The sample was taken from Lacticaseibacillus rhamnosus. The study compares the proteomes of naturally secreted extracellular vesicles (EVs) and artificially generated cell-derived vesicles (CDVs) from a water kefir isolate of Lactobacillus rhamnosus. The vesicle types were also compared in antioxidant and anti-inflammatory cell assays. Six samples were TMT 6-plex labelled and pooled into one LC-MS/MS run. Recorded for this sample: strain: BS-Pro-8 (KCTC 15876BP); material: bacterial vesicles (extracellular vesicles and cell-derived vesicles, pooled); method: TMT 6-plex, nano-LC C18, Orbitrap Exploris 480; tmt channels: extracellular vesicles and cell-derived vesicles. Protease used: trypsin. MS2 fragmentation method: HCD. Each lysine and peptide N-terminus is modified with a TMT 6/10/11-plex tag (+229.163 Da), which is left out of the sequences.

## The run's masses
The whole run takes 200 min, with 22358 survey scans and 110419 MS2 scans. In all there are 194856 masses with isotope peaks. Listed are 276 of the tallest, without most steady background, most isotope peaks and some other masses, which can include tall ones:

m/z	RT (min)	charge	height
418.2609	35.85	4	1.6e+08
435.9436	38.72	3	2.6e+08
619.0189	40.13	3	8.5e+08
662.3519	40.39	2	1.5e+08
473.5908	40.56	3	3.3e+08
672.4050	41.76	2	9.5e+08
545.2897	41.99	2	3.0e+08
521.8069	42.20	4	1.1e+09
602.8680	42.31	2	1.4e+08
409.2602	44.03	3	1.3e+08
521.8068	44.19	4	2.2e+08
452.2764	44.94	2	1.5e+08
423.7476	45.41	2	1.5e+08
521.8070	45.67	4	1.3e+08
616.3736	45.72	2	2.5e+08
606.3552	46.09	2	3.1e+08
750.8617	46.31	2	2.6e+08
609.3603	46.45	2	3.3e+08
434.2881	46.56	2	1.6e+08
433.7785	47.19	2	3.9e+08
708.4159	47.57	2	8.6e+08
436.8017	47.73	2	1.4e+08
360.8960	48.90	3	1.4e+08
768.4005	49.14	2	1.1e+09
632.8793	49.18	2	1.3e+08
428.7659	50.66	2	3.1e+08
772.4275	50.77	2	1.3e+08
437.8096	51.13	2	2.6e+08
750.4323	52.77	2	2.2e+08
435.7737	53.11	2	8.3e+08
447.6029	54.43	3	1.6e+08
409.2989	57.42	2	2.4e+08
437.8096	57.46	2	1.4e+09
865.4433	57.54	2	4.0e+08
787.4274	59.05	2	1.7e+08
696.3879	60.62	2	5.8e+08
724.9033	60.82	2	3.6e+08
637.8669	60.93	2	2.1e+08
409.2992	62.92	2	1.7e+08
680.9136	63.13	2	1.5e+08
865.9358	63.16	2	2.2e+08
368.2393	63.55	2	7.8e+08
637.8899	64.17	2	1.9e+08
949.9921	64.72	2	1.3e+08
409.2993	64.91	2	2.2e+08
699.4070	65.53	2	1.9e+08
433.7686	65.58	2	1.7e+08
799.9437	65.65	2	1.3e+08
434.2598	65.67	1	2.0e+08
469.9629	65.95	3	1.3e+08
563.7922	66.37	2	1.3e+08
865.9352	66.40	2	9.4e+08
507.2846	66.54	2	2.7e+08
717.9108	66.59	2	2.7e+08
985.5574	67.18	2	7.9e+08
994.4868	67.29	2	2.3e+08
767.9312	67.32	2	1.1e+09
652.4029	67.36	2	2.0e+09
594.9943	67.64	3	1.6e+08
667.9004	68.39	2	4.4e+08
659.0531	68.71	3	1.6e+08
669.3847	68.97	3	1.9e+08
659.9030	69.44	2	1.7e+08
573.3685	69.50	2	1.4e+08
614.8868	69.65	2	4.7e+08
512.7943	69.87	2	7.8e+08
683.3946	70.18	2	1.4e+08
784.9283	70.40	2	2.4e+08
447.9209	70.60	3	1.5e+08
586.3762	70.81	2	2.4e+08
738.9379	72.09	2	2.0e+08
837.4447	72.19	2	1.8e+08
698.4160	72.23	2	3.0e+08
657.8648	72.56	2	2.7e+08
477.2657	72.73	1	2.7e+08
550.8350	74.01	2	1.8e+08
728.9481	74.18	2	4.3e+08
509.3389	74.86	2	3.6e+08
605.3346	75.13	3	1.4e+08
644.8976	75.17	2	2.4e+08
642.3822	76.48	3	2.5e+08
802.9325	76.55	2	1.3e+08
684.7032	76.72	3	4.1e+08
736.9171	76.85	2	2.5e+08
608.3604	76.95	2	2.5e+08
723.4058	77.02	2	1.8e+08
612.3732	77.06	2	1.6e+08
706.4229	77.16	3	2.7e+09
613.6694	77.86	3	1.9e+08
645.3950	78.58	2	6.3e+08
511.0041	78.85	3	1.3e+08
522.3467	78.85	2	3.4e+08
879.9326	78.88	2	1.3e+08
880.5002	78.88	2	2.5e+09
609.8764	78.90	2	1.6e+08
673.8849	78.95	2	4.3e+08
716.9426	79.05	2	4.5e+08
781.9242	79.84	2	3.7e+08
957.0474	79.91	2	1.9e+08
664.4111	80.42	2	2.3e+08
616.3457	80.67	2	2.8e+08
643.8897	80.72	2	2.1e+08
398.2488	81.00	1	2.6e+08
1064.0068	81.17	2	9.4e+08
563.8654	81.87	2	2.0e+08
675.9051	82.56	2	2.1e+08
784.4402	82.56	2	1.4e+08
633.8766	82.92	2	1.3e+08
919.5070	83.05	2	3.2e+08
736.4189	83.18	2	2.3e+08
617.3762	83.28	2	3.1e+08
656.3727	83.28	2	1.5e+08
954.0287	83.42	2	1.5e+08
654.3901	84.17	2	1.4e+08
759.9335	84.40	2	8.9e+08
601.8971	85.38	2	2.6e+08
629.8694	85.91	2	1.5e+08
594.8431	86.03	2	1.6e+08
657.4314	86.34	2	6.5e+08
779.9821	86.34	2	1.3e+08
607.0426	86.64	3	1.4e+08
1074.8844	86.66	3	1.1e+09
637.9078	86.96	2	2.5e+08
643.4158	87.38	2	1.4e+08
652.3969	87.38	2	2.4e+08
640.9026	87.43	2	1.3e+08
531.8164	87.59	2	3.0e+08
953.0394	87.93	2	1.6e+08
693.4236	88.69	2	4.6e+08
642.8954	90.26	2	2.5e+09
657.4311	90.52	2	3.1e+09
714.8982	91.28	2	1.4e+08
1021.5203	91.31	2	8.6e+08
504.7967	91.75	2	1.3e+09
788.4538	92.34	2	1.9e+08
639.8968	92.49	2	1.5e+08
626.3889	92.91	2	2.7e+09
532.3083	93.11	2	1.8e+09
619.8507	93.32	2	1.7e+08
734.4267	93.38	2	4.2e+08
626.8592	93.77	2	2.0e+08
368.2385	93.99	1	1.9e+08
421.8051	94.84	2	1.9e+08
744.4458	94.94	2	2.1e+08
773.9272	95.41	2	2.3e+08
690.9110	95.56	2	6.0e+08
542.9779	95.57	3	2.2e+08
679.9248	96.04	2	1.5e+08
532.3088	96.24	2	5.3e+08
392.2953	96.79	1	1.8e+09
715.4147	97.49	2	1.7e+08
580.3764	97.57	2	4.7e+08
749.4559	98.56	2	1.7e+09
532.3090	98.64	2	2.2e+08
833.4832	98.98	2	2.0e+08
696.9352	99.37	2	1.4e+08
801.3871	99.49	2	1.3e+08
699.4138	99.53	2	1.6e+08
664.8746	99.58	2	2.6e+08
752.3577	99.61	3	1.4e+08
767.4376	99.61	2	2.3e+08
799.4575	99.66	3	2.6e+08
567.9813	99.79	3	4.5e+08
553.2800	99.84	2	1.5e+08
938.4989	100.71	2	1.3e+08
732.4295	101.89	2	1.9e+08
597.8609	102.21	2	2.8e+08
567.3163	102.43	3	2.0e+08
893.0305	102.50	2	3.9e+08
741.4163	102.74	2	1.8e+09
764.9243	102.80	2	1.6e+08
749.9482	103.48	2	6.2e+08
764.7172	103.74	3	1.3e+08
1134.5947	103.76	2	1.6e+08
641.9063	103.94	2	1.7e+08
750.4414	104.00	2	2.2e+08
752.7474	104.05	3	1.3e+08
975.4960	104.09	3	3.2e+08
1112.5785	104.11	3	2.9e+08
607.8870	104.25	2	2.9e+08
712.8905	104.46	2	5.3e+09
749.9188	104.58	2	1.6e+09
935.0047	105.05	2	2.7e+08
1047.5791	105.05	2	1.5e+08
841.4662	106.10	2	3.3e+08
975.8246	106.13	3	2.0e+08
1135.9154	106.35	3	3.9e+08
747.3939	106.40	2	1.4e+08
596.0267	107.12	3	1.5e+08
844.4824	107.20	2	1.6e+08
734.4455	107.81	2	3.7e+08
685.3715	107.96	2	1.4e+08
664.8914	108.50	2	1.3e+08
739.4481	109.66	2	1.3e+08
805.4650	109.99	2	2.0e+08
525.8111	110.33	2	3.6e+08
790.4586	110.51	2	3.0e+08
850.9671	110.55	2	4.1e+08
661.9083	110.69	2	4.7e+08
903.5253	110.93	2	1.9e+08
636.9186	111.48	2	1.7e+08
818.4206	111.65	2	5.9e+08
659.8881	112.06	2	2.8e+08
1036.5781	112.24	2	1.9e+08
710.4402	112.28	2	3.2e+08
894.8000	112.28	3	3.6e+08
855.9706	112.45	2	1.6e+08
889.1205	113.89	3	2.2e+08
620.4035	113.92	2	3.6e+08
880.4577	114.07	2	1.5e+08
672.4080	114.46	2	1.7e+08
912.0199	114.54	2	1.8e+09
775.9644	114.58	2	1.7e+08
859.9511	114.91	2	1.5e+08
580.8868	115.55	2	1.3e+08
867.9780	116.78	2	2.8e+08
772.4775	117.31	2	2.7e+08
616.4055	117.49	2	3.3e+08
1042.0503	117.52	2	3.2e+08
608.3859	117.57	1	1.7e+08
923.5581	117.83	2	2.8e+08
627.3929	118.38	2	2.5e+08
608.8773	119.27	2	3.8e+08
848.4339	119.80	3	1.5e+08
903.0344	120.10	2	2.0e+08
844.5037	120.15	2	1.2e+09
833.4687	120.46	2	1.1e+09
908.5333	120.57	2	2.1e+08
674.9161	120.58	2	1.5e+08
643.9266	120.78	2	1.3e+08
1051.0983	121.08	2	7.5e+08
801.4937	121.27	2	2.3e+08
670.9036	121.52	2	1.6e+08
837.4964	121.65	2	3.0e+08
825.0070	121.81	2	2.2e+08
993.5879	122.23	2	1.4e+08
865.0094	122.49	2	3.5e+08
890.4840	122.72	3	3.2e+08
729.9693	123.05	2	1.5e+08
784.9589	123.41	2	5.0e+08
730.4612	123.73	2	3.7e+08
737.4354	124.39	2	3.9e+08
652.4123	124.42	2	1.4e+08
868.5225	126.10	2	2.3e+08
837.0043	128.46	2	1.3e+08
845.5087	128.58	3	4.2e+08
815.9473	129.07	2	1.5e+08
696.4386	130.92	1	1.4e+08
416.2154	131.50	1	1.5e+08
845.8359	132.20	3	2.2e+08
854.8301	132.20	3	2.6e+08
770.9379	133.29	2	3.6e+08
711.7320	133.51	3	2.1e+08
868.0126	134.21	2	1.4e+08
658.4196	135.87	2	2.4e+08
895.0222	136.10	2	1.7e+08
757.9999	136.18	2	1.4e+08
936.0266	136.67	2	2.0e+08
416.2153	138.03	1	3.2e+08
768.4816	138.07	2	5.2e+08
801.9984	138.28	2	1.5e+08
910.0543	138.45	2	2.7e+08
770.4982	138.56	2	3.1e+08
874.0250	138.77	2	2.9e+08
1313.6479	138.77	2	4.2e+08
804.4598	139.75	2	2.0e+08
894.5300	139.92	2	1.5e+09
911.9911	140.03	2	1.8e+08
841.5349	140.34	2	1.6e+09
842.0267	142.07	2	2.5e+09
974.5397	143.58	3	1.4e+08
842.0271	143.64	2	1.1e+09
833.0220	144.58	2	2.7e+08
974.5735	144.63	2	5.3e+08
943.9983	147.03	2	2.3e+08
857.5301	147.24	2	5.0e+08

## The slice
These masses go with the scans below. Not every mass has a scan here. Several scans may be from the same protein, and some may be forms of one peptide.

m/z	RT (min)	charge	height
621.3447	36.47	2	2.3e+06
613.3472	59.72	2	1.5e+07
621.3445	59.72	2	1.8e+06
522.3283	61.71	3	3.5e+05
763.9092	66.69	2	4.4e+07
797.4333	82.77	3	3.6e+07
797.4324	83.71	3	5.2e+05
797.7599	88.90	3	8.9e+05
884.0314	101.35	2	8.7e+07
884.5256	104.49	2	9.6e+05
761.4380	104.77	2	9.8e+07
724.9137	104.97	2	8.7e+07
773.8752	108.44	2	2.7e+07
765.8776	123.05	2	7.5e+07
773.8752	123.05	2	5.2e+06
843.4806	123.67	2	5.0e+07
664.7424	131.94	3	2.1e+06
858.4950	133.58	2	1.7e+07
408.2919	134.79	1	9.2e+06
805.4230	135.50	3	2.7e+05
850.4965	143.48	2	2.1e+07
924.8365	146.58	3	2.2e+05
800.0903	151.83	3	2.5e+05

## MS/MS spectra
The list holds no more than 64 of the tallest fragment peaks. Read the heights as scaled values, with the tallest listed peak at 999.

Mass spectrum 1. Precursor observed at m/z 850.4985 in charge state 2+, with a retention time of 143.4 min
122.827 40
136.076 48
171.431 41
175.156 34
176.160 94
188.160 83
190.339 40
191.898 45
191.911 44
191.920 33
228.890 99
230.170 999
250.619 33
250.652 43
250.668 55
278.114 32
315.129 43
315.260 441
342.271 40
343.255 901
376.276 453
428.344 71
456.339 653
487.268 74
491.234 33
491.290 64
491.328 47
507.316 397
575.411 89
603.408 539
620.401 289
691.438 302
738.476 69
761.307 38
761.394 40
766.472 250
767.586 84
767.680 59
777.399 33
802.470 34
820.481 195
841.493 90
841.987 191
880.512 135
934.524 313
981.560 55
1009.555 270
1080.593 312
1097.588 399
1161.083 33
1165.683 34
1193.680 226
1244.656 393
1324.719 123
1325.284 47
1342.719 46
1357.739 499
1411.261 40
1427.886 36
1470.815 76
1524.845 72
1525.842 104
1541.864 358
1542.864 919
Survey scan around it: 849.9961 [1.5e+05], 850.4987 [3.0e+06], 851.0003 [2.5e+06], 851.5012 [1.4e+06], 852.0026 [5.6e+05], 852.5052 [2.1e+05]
Leading candidate: ILFYNEALMK (high, 99%)
Fragment annotation: 376.276 (y1 +K); 507.316 (y2 +M); 620.401 (y3 +L); 691.438 (y4 +A); 820.481 (y5 +E); 934.524 (y6 +N); 1097.588 (y7 +Y); 1244.656 (y8 +F); 1357.739 (y9 +L); 343.255 (b1 +I); 456.339 (b2 +L); 603.408 (b3 +F); 766.472 (b4 +Y); 880.512 (b5 +N); 1009.555 (b6 +E); 1080.593 (b7 +A); 1193.680 (b8 +L); 1324.719 (b9 +M); 802.470 (y5-H2O); 315.260 (a1); 428.344 (a2); 575.411 (a3); 738.476 (a4); 981.560 (a6); 1165.683 (a8); 841.493 (precursor-H2O²⁺); 841.987 (precursor-NH3²⁺); 278.114 (internal YN); 315.129 (internal NEA); 136.076 (Imm-Y); 230.170 (whole tag)

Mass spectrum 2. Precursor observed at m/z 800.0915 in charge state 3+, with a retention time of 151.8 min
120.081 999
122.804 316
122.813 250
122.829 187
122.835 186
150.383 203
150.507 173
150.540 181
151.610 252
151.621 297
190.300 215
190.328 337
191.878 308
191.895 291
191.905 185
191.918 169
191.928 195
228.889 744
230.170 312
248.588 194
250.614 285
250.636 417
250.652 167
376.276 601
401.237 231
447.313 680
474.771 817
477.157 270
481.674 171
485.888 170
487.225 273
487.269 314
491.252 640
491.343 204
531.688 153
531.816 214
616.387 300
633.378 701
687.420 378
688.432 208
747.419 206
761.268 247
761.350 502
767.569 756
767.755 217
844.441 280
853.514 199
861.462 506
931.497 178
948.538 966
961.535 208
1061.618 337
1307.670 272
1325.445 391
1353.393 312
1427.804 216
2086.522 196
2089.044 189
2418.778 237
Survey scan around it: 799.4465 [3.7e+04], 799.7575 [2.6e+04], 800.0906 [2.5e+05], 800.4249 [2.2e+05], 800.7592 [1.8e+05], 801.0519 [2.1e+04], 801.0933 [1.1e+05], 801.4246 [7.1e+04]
Leading candidate: TLTAANFIMDMVNNGEAK (high, 99%)
Fragment annotation: 376.276 (y1 +K); 447.313 (y2 +A); 633.378 (y4 +GE); 747.419 (y5 +N); 861.462 (y6 +N); 616.387 (b4); 687.420 (b5 +A); 948.538 (b7 +NF); 1061.618 (b8 +I); 844.441 (y6-NH3); 120.081 (Imm-F); 230.170 (whole tag)

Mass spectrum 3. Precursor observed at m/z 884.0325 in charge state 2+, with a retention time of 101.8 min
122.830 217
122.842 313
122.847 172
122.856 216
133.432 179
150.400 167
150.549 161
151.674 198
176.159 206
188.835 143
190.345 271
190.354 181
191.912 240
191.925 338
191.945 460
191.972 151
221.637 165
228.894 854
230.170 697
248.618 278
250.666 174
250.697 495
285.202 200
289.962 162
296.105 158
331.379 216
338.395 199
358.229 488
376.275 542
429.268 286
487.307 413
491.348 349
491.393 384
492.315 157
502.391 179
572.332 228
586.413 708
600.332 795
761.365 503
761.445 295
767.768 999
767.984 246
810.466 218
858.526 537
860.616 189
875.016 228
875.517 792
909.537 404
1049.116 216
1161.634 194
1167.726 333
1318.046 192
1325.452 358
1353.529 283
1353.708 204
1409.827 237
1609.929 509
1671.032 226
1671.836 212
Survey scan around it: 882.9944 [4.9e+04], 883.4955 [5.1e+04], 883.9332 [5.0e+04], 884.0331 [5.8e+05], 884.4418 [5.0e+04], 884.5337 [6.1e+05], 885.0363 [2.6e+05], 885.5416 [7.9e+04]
Leading candidate: QAGNPLVSANPLK (high, 99%)
Fragment annotation: 376.275 (y1 +K); 586.413 (y3 +PL); 858.526 (y6 +SAN); 1167.726 (y9 +PLV); 1409.827 (y12 +AGN); 358.229 (b1 +Q); 429.268 (b2 +A); 600.332 (b4 +GN); 810.466 (b6 +PL); 909.537 (b7 +V); 572.332 (a4); 875.016 (precursor-H2O²⁺); 875.517 (precursor-NH3²⁺); 230.170 (whole tag)

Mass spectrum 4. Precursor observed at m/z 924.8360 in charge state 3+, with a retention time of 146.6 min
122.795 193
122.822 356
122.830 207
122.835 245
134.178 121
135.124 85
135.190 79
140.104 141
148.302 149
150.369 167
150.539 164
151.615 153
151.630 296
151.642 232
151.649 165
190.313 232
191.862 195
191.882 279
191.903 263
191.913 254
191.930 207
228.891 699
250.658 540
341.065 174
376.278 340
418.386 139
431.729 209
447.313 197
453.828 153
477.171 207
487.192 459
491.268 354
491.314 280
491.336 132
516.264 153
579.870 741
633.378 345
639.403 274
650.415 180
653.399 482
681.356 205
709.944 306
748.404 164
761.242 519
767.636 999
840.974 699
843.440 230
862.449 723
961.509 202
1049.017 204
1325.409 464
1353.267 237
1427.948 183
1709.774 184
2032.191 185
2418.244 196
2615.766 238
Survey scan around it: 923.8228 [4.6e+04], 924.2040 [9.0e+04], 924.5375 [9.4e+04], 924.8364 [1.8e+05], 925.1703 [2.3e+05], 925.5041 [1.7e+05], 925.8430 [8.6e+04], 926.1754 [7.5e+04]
Relative to scan 2, the neutral mass is about 374.23 Da heavier. Recurring here: scan 2's y1, y2 and y4.
Leading candidate: KTLTAANFIM[+15.9949]DMVNN[+0.9840]GEAK (high, 98%)
Fragment annotation: 376.278 (y1 +K); 447.313 (y2 +A); 633.378 (y4 +GE); 748.404 (y5 +N[+0.9840]); 862.449 (y6 +N); 431.729 (y6²⁺); 961.509 (y7 +V); 579.870 (b7²⁺); 653.399 (b8²⁺ +F); 709.944 (b9²⁺ +I); 840.974 (b11²⁺ +M[+15.9949]D)

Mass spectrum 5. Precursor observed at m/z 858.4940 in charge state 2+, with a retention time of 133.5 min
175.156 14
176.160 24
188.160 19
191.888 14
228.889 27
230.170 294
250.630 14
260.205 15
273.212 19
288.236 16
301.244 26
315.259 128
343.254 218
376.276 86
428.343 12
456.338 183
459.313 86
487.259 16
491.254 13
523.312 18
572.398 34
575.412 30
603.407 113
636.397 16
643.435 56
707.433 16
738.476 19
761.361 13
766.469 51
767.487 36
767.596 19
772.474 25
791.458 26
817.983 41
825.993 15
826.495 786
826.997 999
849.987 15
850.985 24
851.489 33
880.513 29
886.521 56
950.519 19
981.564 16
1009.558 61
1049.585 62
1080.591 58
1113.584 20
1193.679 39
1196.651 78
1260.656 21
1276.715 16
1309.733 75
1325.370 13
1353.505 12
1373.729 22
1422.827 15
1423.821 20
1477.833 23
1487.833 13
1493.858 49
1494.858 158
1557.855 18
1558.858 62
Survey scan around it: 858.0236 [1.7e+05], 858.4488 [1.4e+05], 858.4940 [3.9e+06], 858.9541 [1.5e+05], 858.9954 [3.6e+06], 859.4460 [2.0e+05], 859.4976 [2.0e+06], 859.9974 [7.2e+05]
Compared with scan 1, this peptide measures about 15.99 Da heavier. The peaks in common include that scan's b2, b3, b4, b5, b6, b7, b8 and y1. Moved by the same mass: scan 1's y2 to 523.312, y3 to 636.397, y4 to 707.433, y6 to 950.519, y7 to 1113.584.
Leading candidate: ILFYNEALM[+15.9949]K (high, 99%)
Fragment annotation: 376.276 (y1 +K); 523.312 (y2 +M[+15.9949]); 636.397 (y3 +L); 707.433 (y4 +A); 950.519 (y6 +NE); 1113.584 (y7 +Y); 1260.656 (y8 +F); 1373.729 (y9 +L); 343.254 (b1 +I); 456.338 (b2 +L); 603.407 (b3 +F); 766.469 (b4 +Y); 880.513 (b5 +N); 1009.558 (b6 +E); 1080.591 (b7 +A); 1193.679 (b8 +L); 459.313 (y2-CH4SO); 572.398 (y3-CH4SO); 643.435 (y4-CH4SO); 772.474 (y5-CH4SO); 886.521 (y6-CH4SO); 1049.585 (y7-CH4SO); 1196.651 (y8-CH4SO); 1309.733 (y9-CH4SO); 1276.715 (b9-CH4SO); 315.259 (a1); 428.343 (a2); 575.412 (a3); 738.476 (a4); 981.564 (a6); 826.495 (precursor-CH4SO²⁺); 849.987 (precursor-NH3²⁺); 230.170 (whole tag); 826.997 (precursor-CH4SO²⁺ M+1)

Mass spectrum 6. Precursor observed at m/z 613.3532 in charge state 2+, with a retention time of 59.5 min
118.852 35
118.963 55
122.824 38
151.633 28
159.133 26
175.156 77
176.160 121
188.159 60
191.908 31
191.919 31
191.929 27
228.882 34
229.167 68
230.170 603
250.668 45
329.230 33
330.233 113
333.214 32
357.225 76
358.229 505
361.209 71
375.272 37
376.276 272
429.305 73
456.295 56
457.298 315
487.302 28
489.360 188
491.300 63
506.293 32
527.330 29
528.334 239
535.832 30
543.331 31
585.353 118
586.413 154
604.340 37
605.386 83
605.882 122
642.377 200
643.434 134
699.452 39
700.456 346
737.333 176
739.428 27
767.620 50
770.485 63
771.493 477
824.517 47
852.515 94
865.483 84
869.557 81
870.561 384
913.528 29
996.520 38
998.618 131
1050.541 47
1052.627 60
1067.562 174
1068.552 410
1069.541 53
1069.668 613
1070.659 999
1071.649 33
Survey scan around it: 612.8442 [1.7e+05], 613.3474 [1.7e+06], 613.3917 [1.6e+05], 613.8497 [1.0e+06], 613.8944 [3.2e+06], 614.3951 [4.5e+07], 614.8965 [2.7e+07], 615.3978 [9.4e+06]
Leading candidate: MSSSDLK (fairly high, 90%)
Fragment annotation: 376.276 (y1 +K); 489.360 (y2 +L); 865.483 (y6); 361.209 (b1 +M); 737.333 (b5); 333.214 (a1); 604.340 (precursor-H2O²⁺); 230.170 (whole tag)

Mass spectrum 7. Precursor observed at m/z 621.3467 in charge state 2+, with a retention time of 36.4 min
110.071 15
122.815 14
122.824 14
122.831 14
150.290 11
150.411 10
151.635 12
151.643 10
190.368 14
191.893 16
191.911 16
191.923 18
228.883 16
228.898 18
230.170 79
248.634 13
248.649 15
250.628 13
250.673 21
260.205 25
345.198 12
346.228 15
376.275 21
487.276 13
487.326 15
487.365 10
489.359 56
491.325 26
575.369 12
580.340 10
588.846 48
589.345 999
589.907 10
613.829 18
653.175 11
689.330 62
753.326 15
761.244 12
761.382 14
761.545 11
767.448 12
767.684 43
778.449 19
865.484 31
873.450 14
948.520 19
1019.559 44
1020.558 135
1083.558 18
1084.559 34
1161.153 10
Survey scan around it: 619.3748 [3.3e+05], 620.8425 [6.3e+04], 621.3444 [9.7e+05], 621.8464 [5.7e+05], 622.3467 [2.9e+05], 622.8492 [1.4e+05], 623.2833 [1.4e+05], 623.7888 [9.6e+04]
Against scan 6, this peptide measures about 15.99 Da heavier. The peaks in common include scan 6's y1, y2 and y6. Moved by the same mass: that scan's b5 to 753.326.
Leading candidate: M[+15.9949]SSSDLK (fairly high, 90%)
Fragment annotation: 376.275 (y1 +K); 489.359 (y2 +L); 778.449 (y5 +SSD); 865.484 (y6 +S); 753.326 (b5); 689.330 (b5-CH4SO); 589.345 (precursor-CH4SO²⁺); 230.170 (whole tag)

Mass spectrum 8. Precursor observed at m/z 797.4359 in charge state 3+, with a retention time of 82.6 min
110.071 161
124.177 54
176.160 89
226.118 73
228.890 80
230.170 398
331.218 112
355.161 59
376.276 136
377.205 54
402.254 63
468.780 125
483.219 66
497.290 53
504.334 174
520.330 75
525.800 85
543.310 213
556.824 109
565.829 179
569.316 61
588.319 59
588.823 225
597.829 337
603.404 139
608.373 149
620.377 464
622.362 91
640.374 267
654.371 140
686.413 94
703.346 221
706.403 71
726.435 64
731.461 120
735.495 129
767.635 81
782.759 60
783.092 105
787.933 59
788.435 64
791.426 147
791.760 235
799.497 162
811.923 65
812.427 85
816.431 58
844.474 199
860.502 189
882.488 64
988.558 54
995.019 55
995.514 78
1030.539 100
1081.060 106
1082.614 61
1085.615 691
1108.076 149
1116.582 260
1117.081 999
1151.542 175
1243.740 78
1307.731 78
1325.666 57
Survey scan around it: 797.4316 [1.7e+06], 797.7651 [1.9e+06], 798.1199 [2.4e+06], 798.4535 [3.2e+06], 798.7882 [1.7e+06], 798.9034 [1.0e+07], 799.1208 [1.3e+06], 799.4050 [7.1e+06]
Leading candidate: TAGEDIYGDKNFTSGK (high, 99%)
Fragment annotation: 376.276 (y1 +K); 520.330 (y3 +SG); 882.488 (y6 +NFT); 620.377 (y7²⁺ +K); 706.403 (y9²⁺ +GD); 787.933 (y10²⁺ +Y); 844.474 (y11²⁺ +I); 995.019 (y14²⁺ +GED); 1030.539 (y15²⁺ +A); 331.218 (b1 +T); 402.254 (b2 +A); 588.319 (b4 +GE); 703.346 (b5 +D); 816.431 (b6 +I); 1151.542 (b9 +YGD); 811.923 (b11²⁺ +KN); 788.435 (a6); 791.426 (precursor-H2O³⁺); 791.760 (precursor-NH3³⁺); 230.170 (whole tag); 812.427 (b11²⁺ M+1); 995.514 (y14²⁺ M+1)
Likely also present: M[+15.9949]PLVLHGGSGIPQEQVQK (3+, m/z 798.12): 504.334 (y2); 603.404 (y3); 686.413 (b4); 731.461 (y4); 799.497 (b5); 860.502 (y5); 988.558 (y6); 1085.615 (y7); 1307.731 (b11)

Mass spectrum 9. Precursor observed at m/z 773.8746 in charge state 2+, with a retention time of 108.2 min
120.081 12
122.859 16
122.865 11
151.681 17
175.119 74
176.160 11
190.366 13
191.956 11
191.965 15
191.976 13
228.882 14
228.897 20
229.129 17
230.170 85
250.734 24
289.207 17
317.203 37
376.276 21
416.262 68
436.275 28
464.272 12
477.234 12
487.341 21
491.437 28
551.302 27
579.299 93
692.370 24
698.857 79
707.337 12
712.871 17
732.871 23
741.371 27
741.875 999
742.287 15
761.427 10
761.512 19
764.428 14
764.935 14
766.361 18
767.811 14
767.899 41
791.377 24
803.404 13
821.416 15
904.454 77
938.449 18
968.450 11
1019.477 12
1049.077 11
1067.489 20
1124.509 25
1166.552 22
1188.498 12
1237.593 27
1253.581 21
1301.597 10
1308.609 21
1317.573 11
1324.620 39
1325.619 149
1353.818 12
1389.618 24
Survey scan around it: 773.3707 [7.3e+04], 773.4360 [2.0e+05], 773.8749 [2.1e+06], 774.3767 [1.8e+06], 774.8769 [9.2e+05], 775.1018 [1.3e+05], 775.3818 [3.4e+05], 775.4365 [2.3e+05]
Leading candidate: SFDM[+15.9949]EFEGLAR (high, 99%)
Fragment annotation: 175.119 (y1 +R); 416.262 (y4 +GLA); 692.370 (y6 +FE); 821.416 (y7 +E); 968.450 (y8 +M[+15.9949]); 317.203 (b1 +S); 464.272 (b2 +F); 579.299 (b3 +D); 1301.597 (b9); 229.129 (y2-NH3); 803.404 (y7-H2O); 904.454 (y8-CH4SO); 1019.477 (y9-CH4SO); 1166.552 (y10-CH4SO); 791.377 (b5-CH4SO); 938.449 (b6-CH4SO); 1067.489 (b7-CH4SO); 1124.509 (b8-CH4SO); 1237.593 (b9-CH4SO); 289.207 (a1); 436.275 (a2); 551.302 (a3); 741.875 (precursor-CH4SO²⁺); 120.081 (Imm-F); 230.170 (whole tag)

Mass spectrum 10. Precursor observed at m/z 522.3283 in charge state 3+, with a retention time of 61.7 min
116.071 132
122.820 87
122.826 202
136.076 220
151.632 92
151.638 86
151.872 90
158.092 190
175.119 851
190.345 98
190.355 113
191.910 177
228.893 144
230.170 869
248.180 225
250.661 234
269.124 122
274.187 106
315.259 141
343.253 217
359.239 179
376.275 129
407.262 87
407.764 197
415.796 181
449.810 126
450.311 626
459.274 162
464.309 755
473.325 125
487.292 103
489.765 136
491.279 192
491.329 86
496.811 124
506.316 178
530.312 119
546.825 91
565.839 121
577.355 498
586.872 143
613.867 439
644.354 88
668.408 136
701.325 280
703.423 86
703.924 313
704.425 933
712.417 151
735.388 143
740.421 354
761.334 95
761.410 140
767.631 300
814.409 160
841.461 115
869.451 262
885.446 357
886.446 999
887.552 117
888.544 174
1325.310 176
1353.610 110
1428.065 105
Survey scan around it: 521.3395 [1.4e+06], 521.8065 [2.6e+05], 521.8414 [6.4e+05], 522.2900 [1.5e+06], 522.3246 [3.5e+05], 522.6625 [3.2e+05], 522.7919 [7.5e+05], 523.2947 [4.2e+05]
Leading candidate: YNIDKPK (low, 50%)
Fragment annotation: 376.275 (y1 +K); 473.325 (y2 +P); 415.796 (y3²⁺ +K); 586.872 (y6²⁺ +NID); 735.388 (b4); 546.825 (b5²⁺ +K); 136.076 (Imm-Y); 230.170 (whole tag)

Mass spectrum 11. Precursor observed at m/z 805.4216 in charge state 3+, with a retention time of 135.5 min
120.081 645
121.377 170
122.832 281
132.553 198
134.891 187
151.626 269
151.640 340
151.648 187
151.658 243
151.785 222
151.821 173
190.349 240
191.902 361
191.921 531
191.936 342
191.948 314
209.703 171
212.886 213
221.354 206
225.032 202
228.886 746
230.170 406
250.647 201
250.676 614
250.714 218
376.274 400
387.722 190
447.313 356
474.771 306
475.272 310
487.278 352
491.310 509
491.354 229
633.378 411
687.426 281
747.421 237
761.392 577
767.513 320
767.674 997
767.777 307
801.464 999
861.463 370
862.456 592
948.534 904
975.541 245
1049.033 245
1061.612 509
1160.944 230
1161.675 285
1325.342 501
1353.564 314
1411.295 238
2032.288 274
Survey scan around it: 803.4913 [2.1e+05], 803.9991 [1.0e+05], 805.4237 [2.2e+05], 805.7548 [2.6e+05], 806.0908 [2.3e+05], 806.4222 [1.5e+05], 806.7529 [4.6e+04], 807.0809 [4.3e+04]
Compared with scan 2, the neutral mass is about 15.99 Da heavier. Shared peaks include scan 2's b5, b7, b8, y1, y2, y4, y5 and y6.
Leading candidate: TLTAANFIMDM[+15.9949]VNNGEAK (low, 60%) or TLTAANFIM[+15.9949]DMVNNGEAK (low, 40%)
The fragments leave the site open.
Fragment annotation, assuming the first: 376.274 (y1 +K); 447.313 (y2 +A); 633.378 (y4 +GE); 747.421 (y5 +N); 861.463 (y6 +N); 687.426 (b5); 801.464 (b6 +N); 948.534 (b7 +F); 1061.612 (b8 +I); 120.081 (Imm-F); 230.170 (whole tag)

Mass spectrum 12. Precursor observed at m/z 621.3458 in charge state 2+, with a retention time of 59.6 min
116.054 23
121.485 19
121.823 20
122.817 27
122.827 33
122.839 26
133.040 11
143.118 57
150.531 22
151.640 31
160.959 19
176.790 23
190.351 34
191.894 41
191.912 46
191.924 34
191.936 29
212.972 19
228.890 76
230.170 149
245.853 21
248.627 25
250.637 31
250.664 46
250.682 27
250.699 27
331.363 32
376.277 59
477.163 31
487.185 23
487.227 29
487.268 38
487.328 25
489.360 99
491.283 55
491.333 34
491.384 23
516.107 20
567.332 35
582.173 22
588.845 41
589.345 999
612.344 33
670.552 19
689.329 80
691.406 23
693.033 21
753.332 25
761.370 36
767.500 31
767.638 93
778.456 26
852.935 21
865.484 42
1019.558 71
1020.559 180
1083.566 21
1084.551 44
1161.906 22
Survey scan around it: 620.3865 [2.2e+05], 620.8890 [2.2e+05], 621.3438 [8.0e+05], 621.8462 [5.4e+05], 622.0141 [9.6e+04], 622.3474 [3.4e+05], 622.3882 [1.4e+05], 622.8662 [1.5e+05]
Same precursor as scan 7, but 23 min later. The peaks in common include that scan's b5, y1, y2, y5 and y6.
Leading candidate: M[+15.9949]SSSDLK (fairly high, 90%)
Fragment annotation: 376.277 (y1 +K); 489.360 (y2 +L); 778.456 (y5 +SSD); 865.484 (y6 +S); 753.332 (b5); 689.329 (b5-CH4SO); 589.345 (precursor-CH4SO²⁺); 612.344 (precursor-H2O²⁺); 230.170 (whole tag)

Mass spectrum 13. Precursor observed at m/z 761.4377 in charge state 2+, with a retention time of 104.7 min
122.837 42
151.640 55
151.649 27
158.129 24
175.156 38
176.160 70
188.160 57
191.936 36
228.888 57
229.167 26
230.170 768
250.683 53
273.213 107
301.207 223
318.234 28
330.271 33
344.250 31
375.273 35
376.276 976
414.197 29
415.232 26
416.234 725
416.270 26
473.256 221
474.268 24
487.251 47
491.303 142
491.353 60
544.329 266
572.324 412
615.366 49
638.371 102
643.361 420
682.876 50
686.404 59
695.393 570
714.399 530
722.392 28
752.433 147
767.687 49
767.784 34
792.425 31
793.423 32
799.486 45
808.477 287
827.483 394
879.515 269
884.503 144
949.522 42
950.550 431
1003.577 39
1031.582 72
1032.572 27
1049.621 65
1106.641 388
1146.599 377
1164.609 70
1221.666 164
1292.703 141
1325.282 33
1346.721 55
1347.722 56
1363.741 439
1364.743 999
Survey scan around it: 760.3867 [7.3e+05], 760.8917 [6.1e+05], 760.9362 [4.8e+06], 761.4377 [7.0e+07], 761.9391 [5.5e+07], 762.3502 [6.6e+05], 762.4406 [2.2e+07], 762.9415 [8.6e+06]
Leading candidate: ADGVAAIGFDK (high, 99%)
Fragment annotation: 376.276 (y1 +K); 491.303 (y2 +D); 638.371 (y3 +F); 695.393 (y4 +G); 808.477 (y5 +I); 879.515 (y6 +A); 950.550 (y7 +A); 1049.621 (y8 +V); 1106.641 (y9 +G); 1221.666 (y10 +D); 301.207 (b1 +A); 416.234 (b2 +D); 473.256 (b3 +G); 572.324 (b4 +V); 643.361 (b5 +A); 714.399 (b6 +A); 827.483 (b7 +I); 884.503 (b8 +G); 1031.582 (b9 +F); 1146.599 (b10 +D); 273.213 (a1); 544.329 (a4); 615.366 (a5); 686.404 (a6); 799.486 (a7); 1003.577 (a9); 752.433 (precursor-H2O²⁺); 230.170 (whole tag)

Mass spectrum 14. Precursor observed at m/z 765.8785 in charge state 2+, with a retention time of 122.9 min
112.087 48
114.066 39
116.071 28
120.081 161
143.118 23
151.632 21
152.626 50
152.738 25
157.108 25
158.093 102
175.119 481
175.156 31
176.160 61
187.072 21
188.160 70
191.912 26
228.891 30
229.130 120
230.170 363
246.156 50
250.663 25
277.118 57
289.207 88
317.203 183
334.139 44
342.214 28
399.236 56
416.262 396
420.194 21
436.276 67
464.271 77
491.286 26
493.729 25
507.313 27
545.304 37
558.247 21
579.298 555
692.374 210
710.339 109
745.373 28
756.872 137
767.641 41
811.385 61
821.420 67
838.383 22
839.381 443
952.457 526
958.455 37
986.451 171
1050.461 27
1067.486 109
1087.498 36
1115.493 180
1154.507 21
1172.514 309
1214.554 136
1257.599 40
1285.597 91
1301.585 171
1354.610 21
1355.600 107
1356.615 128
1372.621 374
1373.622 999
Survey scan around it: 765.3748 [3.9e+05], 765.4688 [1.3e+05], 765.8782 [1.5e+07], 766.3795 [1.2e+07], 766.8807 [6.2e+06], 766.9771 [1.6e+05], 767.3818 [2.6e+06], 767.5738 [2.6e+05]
Relative to scan 9, this peptide measures about 15.99 Da lighter. Shared peaks include that scan's b1, b2, b3, y1, y4, y6 and y7. Shifted by that mass: scan 9's b9 to 1285.597, y8 to 952.457.
Leading candidate: SFDMEFEGLAR (high, 99%)
Fragment annotation: 175.119 (y1 +R); 246.156 (y2 +A); 416.262 (y4 +GL); 545.304 (y5 +E); 692.374 (y6 +F); 821.420 (y7 +E); 952.457 (y8 +M); 1067.486 (y9 +D); 1214.554 (y10 +F); 317.203 (b1 +S); 464.271 (b2 +F); 579.298 (b3 +D); 710.339 (b4 +M); 839.381 (b5 +E); 986.451 (b6 +F); 1115.493 (b7 +E); 1172.514 (b8 +G); 1285.597 (b9 +L); 157.108 (y1-H2O); 158.093 (y1-NH3); 229.130 (y2-NH3); 342.214 (y3-NH3); 399.236 (y4-NH3); 1050.461 (y9-NH3); 1154.507 (b8-H2O); 289.207 (a1); 436.276 (a2); 811.385 (a5); 958.455 (a6); 1087.498 (a7); 1257.599 (a9); 756.872 (precursor-H2O²⁺); 187.072 (internal EG); 277.118 (internal EF); 334.139 (internal FEG); 112.087 (Imm-R-NH3); 120.081 (Imm-F); 230.170 (whole tag)

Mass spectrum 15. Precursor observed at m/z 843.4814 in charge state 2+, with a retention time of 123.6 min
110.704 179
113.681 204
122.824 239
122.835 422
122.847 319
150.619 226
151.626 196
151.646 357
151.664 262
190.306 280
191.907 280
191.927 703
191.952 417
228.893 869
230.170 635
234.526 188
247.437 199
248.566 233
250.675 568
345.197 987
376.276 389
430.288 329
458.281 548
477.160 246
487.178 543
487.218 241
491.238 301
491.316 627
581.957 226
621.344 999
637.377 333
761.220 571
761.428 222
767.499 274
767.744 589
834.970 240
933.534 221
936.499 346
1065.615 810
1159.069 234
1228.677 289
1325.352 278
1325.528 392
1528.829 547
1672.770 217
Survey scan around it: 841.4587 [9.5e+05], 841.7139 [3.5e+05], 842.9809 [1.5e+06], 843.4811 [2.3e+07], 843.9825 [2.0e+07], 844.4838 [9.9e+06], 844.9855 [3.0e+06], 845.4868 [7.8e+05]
Leading candidate: DIYPAFLSSSK (fairly high, 90%)
Fragment annotation: 376.276 (y1 +K); 637.377 (y4 +SSS); 1065.615 (y8); 1228.677 (y9 +Y); 345.197 (b1 +D); 458.281 (b2 +I); 621.344 (b3 +Y); 936.499 (b6 +PAF); 430.288 (a2); 834.970 (precursor-NH3²⁺); 230.170 (whole tag)

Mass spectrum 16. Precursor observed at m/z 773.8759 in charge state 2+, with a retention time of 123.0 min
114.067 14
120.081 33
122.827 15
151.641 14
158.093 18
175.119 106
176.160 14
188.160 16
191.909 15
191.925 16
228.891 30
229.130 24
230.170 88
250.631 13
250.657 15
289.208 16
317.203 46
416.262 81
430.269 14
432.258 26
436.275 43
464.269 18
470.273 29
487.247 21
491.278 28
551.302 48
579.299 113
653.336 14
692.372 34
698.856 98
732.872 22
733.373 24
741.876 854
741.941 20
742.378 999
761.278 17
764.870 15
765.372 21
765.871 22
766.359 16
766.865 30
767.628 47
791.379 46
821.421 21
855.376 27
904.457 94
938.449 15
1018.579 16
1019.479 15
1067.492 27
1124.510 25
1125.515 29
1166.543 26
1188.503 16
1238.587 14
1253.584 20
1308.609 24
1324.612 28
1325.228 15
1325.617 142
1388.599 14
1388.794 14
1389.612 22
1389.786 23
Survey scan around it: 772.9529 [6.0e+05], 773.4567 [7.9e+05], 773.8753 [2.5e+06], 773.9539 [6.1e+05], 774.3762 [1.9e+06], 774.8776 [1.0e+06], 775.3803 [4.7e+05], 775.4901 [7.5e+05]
Same precursor as scan 9, but 15 min later. The peaks in common include that scan's b1, b2, b3, y1, y4, y6 and y7.
Leading candidate: SFDM[+15.9949]EFEGLAR (high, 99%)
Fragment annotation: 175.119 (y1 +R); 416.262 (y4 +GLA); 692.372 (y6 +FE); 821.421 (y7 +E); 317.203 (b1 +S); 464.269 (b2 +F); 579.299 (b3 +D); 855.376 (b5 +M[+15.9949]E); 1188.503 (b8 +FEG); 158.093 (y1-NH3); 229.130 (y2-NH3); 904.457 (y8-CH4SO); 1019.479 (y9-CH4SO); 1166.543 (y10-CH4SO); 791.379 (b5-CH4SO); 938.449 (b6-CH4SO); 1067.492 (b7-CH4SO); 1124.510 (b8-CH4SO); 289.208 (a1); 436.275 (a2); 551.302 (a3); 741.876 (precursor-CH4SO²⁺); 764.870 (precursor-H2O²⁺); 120.081 (Imm-F); 230.170 (whole tag); 742.378 (precursor-CH4SO²⁺ M+1); 765.372 (precursor-H2O²⁺ M+1); 765.871 (precursor-H2O²⁺ M+2); 1125.515 (b8-CH4SO M+1)

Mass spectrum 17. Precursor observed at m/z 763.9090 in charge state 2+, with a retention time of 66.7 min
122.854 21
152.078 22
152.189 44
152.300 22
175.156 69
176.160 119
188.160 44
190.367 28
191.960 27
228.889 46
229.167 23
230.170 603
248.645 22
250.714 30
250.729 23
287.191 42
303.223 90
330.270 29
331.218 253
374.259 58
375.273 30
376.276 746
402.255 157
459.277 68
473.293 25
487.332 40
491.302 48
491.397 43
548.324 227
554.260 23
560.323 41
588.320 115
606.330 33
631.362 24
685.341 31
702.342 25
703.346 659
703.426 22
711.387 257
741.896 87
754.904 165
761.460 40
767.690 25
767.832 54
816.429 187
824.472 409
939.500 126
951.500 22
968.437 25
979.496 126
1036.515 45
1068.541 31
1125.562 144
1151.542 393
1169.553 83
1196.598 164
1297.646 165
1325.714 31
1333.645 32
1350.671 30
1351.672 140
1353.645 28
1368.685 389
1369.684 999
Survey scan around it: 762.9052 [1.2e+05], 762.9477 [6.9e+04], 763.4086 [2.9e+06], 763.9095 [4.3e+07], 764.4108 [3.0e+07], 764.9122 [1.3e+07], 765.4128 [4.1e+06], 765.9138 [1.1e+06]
Against scan 8, this peptide measures about 863.48 Da lighter. The peaks in common include scan 8's b1, b2, b4, b5, b6, b9 and y1.
Leading candidate: TAGEDIYGDK (high, 99%)
Fragment annotation: 376.276 (y1 +K); 491.302 (y2 +D); 548.324 (y3 +G); 711.387 (y4 +Y); 824.472 (y5 +I); 939.500 (y6 +D); 1068.541 (y7 +E); 1125.562 (y8 +G); 1196.598 (y9 +A); 331.218 (b1 +T); 402.255 (b2 +A); 459.277 (b3 +G); 588.320 (b4 +E); 703.346 (b5 +D); 816.429 (b6 +I); 979.496 (b7 +Y); 1036.515 (b8 +G); 1151.542 (b9 +D); 473.293 (y2-H2O); 685.341 (b5-H2O); 303.223 (a1); 374.259 (a2); 560.323 (a4); 951.500 (a7); 754.904 (precursor-H2O²⁺); 230.170 (whole tag)

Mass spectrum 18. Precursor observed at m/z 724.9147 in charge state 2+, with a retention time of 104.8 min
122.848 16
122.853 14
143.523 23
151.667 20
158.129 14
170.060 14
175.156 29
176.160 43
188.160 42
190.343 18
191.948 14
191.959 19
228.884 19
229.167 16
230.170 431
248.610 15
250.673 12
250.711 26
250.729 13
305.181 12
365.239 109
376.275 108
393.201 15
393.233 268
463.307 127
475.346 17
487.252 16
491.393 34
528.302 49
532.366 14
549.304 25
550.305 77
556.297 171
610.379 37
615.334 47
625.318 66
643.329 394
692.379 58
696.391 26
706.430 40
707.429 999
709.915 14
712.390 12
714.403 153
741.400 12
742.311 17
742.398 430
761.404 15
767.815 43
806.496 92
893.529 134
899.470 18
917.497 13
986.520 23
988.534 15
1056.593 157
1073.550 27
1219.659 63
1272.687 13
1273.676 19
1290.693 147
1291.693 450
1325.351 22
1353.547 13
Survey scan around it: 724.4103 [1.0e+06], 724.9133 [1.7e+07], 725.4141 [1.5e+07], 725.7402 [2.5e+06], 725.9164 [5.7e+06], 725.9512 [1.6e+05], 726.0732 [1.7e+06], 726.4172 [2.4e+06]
Leading candidate: YYSVPFSK (high, 99%)
Fragment annotation: 376.275 (y1 +K); 463.307 (y2 +S); 610.379 (y3 +F); 707.429 (y4 +P); 806.496 (y5 +V); 893.529 (y6 +S); 1056.593 (y7 +Y); 393.233 (b1 +Y); 556.297 (b2 +Y); 643.329 (b3 +S); 742.398 (b4 +V); 986.520 (b6 +PF); 1073.550 (b7 +S); 625.318 (b3-H2O); 365.239 (a1); 528.302 (a2); 615.334 (a3); 714.403 (a4); 230.170 (whole tag)

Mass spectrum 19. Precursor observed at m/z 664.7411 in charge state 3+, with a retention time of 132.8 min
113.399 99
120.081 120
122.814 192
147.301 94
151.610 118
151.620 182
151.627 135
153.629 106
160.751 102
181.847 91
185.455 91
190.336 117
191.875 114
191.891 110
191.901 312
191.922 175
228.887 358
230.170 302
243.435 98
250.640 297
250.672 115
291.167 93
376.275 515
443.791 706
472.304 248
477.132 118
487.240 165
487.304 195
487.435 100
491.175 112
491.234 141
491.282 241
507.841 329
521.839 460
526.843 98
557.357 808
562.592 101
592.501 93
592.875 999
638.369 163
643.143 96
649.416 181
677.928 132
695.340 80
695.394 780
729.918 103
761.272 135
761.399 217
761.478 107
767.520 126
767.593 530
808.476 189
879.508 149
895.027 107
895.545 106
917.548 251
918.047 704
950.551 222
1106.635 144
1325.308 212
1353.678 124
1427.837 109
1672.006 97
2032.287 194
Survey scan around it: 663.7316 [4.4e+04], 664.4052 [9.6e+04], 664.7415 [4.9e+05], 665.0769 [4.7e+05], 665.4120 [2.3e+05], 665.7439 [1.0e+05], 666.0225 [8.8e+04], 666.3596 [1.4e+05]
Relative to scan 13, this peptide measures about 470.34 Da heavier. The peaks in common include that scan's y1, y3, y4, y5, y6, y7 and y9.
Leading candidate: LKADGVAAIGFDK (high, 99%)
Fragment annotation: 376.275 (y1 +K); 638.369 (y3 +FD); 695.394 (y4 +G); 808.476 (y5 +I); 879.508 (y6 +A); 950.551 (y7 +A); 1106.635 (y9 +GV); 443.791 (b4²⁺); 472.304 (b5²⁺ +G); 521.839 (b6²⁺ +V); 557.357 (b7²⁺ +A); 592.875 (b8²⁺ +A); 649.416 (b9²⁺ +I); 677.928 (b10²⁺ +G); 120.081 (Imm-F); 230.170 (whole tag)

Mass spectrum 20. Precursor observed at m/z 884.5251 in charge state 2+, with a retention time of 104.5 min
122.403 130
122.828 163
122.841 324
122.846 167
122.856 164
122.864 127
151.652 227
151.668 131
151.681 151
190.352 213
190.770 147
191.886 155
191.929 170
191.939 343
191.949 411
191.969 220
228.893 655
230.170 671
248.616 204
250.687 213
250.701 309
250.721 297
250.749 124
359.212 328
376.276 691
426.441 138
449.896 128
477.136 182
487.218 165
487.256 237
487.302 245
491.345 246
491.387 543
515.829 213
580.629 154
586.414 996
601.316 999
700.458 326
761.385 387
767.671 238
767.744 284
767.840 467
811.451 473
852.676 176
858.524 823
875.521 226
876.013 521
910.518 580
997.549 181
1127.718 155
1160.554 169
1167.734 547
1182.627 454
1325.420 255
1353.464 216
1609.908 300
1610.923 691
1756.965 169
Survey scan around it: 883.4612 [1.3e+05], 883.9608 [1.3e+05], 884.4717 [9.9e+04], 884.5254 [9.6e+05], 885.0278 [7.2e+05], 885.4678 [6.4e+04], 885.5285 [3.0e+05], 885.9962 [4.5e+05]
Relative to scan 3, the neutral mass is about 0.99 Da heavier. The peaks in common include scan 3's y1, y3, y6 and y9. Shifted by that mass: scan 3's b1 to 359.212, b4 to 601.316, b6 to 811.451, b7 to 910.518.
Leading candidate: Q[+0.9840]AGNPLVSANPLK (fairly high, 95%)
Fragment annotation: 376.276 (y1 +K); 586.414 (y3 +PL); 700.458 (y4 +N); 858.524 (y6 +SA); 1167.734 (y9 +PLV); 359.212 (b1 +Q[+0.9840]); 601.316 (b4 +AGN); 811.451 (b6 +PL); 910.518 (b7 +V); 997.549 (b8 +S); 1182.627 (b10 +AN); 875.521 (precursor-H2O²⁺); 876.013 (precursor-NH3²⁺); 230.170 (whole tag)

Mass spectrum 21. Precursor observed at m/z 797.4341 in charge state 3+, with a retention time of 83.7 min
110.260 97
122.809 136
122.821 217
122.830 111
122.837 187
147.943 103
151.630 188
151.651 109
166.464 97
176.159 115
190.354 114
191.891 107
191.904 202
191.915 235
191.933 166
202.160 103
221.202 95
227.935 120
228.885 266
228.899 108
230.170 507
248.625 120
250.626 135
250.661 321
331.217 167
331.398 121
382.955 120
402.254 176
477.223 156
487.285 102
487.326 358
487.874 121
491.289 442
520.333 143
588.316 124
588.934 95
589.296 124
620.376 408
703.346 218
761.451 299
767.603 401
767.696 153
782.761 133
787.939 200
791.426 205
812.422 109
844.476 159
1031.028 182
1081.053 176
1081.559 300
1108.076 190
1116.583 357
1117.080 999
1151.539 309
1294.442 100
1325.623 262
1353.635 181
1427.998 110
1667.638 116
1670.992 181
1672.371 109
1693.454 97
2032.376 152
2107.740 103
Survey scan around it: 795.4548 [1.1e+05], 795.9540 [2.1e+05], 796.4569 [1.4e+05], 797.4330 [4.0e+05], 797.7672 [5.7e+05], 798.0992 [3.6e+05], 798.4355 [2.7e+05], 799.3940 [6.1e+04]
Same precursor as scan 8. Shared peaks include scan 8's b2, b4, b5, b9, y3, y7²⁺, y10²⁺ and y11²⁺.
Leading candidate: TAGEDIYGDKNFTSGK (fairly high, 90%)
Fragment annotation: 520.333 (y3 +SGK); 620.376 (y7²⁺); 787.939 (y10²⁺ +YGD); 844.476 (y11²⁺ +I); 331.217 (b1 +T); 402.254 (b2 +A); 588.316 (b4 +GE); 703.346 (b5 +D); 1151.539 (b9); 791.426 (precursor-H2O³⁺); 230.170 (whole tag)

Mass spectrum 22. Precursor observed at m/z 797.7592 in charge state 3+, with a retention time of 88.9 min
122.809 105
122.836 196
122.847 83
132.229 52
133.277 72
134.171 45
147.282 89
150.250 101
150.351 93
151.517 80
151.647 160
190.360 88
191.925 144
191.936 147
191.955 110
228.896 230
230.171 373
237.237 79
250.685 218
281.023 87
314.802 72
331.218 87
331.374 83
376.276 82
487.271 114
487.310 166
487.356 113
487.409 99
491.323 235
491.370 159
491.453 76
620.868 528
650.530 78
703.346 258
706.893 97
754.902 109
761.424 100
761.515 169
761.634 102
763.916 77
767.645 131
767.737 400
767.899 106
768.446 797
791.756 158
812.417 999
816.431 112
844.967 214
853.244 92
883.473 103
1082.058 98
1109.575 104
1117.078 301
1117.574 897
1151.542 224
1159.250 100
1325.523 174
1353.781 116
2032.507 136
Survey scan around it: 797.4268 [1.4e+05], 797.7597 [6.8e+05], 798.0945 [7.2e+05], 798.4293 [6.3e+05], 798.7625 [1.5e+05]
Relative to scan 8, this peptide measures about 0.97 Da heavier. Recurring here: that scan's b1, b5, b6, b9 and y1. Shifted by that mass, divided by the ion's charge: scan 8's b11²⁺ to 812.417, y6 to 883.473, y7²⁺ to 620.868, y9²⁺ to 706.893, y11²⁺ to 844.967.
Leading candidate: TAGEDIYGDKN[+0.9840]FTSGK (high, 99%)
Fragment annotation: 376.276 (y1 +K); 768.446 (y5); 883.473 (y6 +N[+0.9840]); 620.868 (y7²⁺ +K); 706.893 (y9²⁺ +GD); 844.967 (y11²⁺ +IY); 331.218 (b1 +T); 703.346 (b5); 816.431 (b6 +I); 1151.542 (b9 +YGD); 754.902 (b10²⁺ +K); 812.417 (b11²⁺ +N[+0.9840]); 791.756 (precursor-H2O³⁺); 230.171 (whole tag)

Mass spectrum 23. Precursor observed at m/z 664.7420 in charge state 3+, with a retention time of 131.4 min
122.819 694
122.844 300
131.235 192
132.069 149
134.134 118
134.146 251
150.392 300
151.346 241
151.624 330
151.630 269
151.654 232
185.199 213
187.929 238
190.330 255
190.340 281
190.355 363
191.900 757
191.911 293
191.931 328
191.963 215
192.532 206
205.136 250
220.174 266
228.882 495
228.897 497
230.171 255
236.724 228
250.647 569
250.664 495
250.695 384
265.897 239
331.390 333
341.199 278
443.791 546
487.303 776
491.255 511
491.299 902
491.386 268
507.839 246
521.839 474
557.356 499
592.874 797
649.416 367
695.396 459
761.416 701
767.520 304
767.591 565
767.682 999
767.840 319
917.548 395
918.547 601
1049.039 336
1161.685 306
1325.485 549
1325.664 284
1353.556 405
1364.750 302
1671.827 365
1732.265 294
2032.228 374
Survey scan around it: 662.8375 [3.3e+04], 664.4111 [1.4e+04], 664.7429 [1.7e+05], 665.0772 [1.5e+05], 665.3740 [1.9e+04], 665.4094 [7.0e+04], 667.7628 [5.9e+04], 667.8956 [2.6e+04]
The same precursor as scan 19. Recurring here: that scan's b4²⁺, b6²⁺, b7²⁺, b8²⁺, b9²⁺ and y4.
Leading candidate: LKADGVAAIGFDK (high, 99%)
Fragment annotation: 491.299 (y2 +DK); 695.396 (y4 +GF); 443.791 (b4²⁺); 521.839 (b6²⁺ +GV); 557.356 (b7²⁺ +A); 592.874 (b8²⁺ +A); 649.416 (b9²⁺ +I); 230.171 (whole tag)

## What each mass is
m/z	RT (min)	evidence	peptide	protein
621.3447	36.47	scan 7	M[+15.9949]SSSDLK	ABC transporter substrate-binding protein (A0A0E3CQZ4)
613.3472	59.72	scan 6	MSSSDLK	ABC transporter substrate-binding protein (A0A0E3CQZ4)
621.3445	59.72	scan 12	M[+15.9949]SSSDLK	ABC transporter substrate-binding protein (A0A0E3CQZ4)
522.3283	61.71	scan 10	YNIDKPK (uncertain)	ABC transporter substrate-binding protein (A0A0E3CQZ4), if the peptide is right
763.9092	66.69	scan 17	TAGEDIYGDK	ABC transporter substrate-binding protein (A0A0E3CQZ4)
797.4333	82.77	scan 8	TAGEDIYGDKNFTSGK	ABC transporter substrate-binding protein (A0A0E3CQZ4)
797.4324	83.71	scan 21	TAGEDIYGDKNFTSGK	ABC transporter substrate-binding protein (A0A0E3CQZ4)
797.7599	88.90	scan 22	TAGEDIYGDKN[+0.9840]FTSGK	ABC transporter substrate-binding protein (A0A0E3CQZ4)
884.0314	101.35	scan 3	QAGNPLVSANPLK	ABC transporter substrate-binding protein (A0A0E3CQZ4)
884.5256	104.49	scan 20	Q[+0.9840]AGNPLVSANPLK	ABC transporter substrate-binding protein (A0A0E3CQZ4)
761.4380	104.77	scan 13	ADGVAAIGFDK	ABC transporter substrate-binding protein (A0A0E3CQZ4)
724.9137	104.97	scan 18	YYSVPFSK	ABC transporter substrate-binding protein (A0A0E3CQZ4)
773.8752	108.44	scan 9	SFDM[+15.9949]EFEGLAR	ABC transporter substrate-binding protein (A0A0E3CQZ4)
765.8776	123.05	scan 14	SFDMEFEGLAR	ABC transporter substrate-binding protein (A0A0E3CQZ4)
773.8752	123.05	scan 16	SFDM[+15.9949]EFEGLAR	ABC transporter substrate-binding protein (A0A0E3CQZ4)
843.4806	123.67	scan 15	DIYPAFLSSSK	ABC transporter substrate-binding protein (A0A0E3CQZ4)
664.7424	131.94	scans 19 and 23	LKADGVAAIGFDK	ABC transporter substrate-binding protein (A0A0E3CQZ4)
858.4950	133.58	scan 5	ILFYNEALM[+15.9949]K	ABC transporter substrate-binding protein (A0A0E3CQZ4)
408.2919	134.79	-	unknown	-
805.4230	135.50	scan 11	TLTAANFIMDM[+15.9949]VNNGEAK (site uncertain)	ABC transporter substrate-binding protein (A0A0E3CQZ4)
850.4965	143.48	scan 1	ILFYNEALMK	ABC transporter substrate-binding protein (A0A0E3CQZ4)
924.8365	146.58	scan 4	KTLTAANFIM[+15.9949]DMVNN[+0.9840]GEAK	ABC transporter substrate-binding protein (A0A0E3CQZ4)
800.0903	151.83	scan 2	TLTAANFIMDMVNNGEAK	ABC transporter substrate-binding protein (A0A0E3CQZ4)

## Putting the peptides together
- Scans 1, 2, 3, 4, 5, 6, 7, 8, 9, 11, 12, 13, 14, 15, 16, 17, 18, 19, 20, 21, 22 and 23: 12 peptides of ABC transporter substrate-binding protein (CYJ91_04450, A0A0E3CQZ4). These scans cover residues 135-152, 157-164, 168-177, 197-233 and 240-274 of its 437 residues. Scan 10 may belong here too.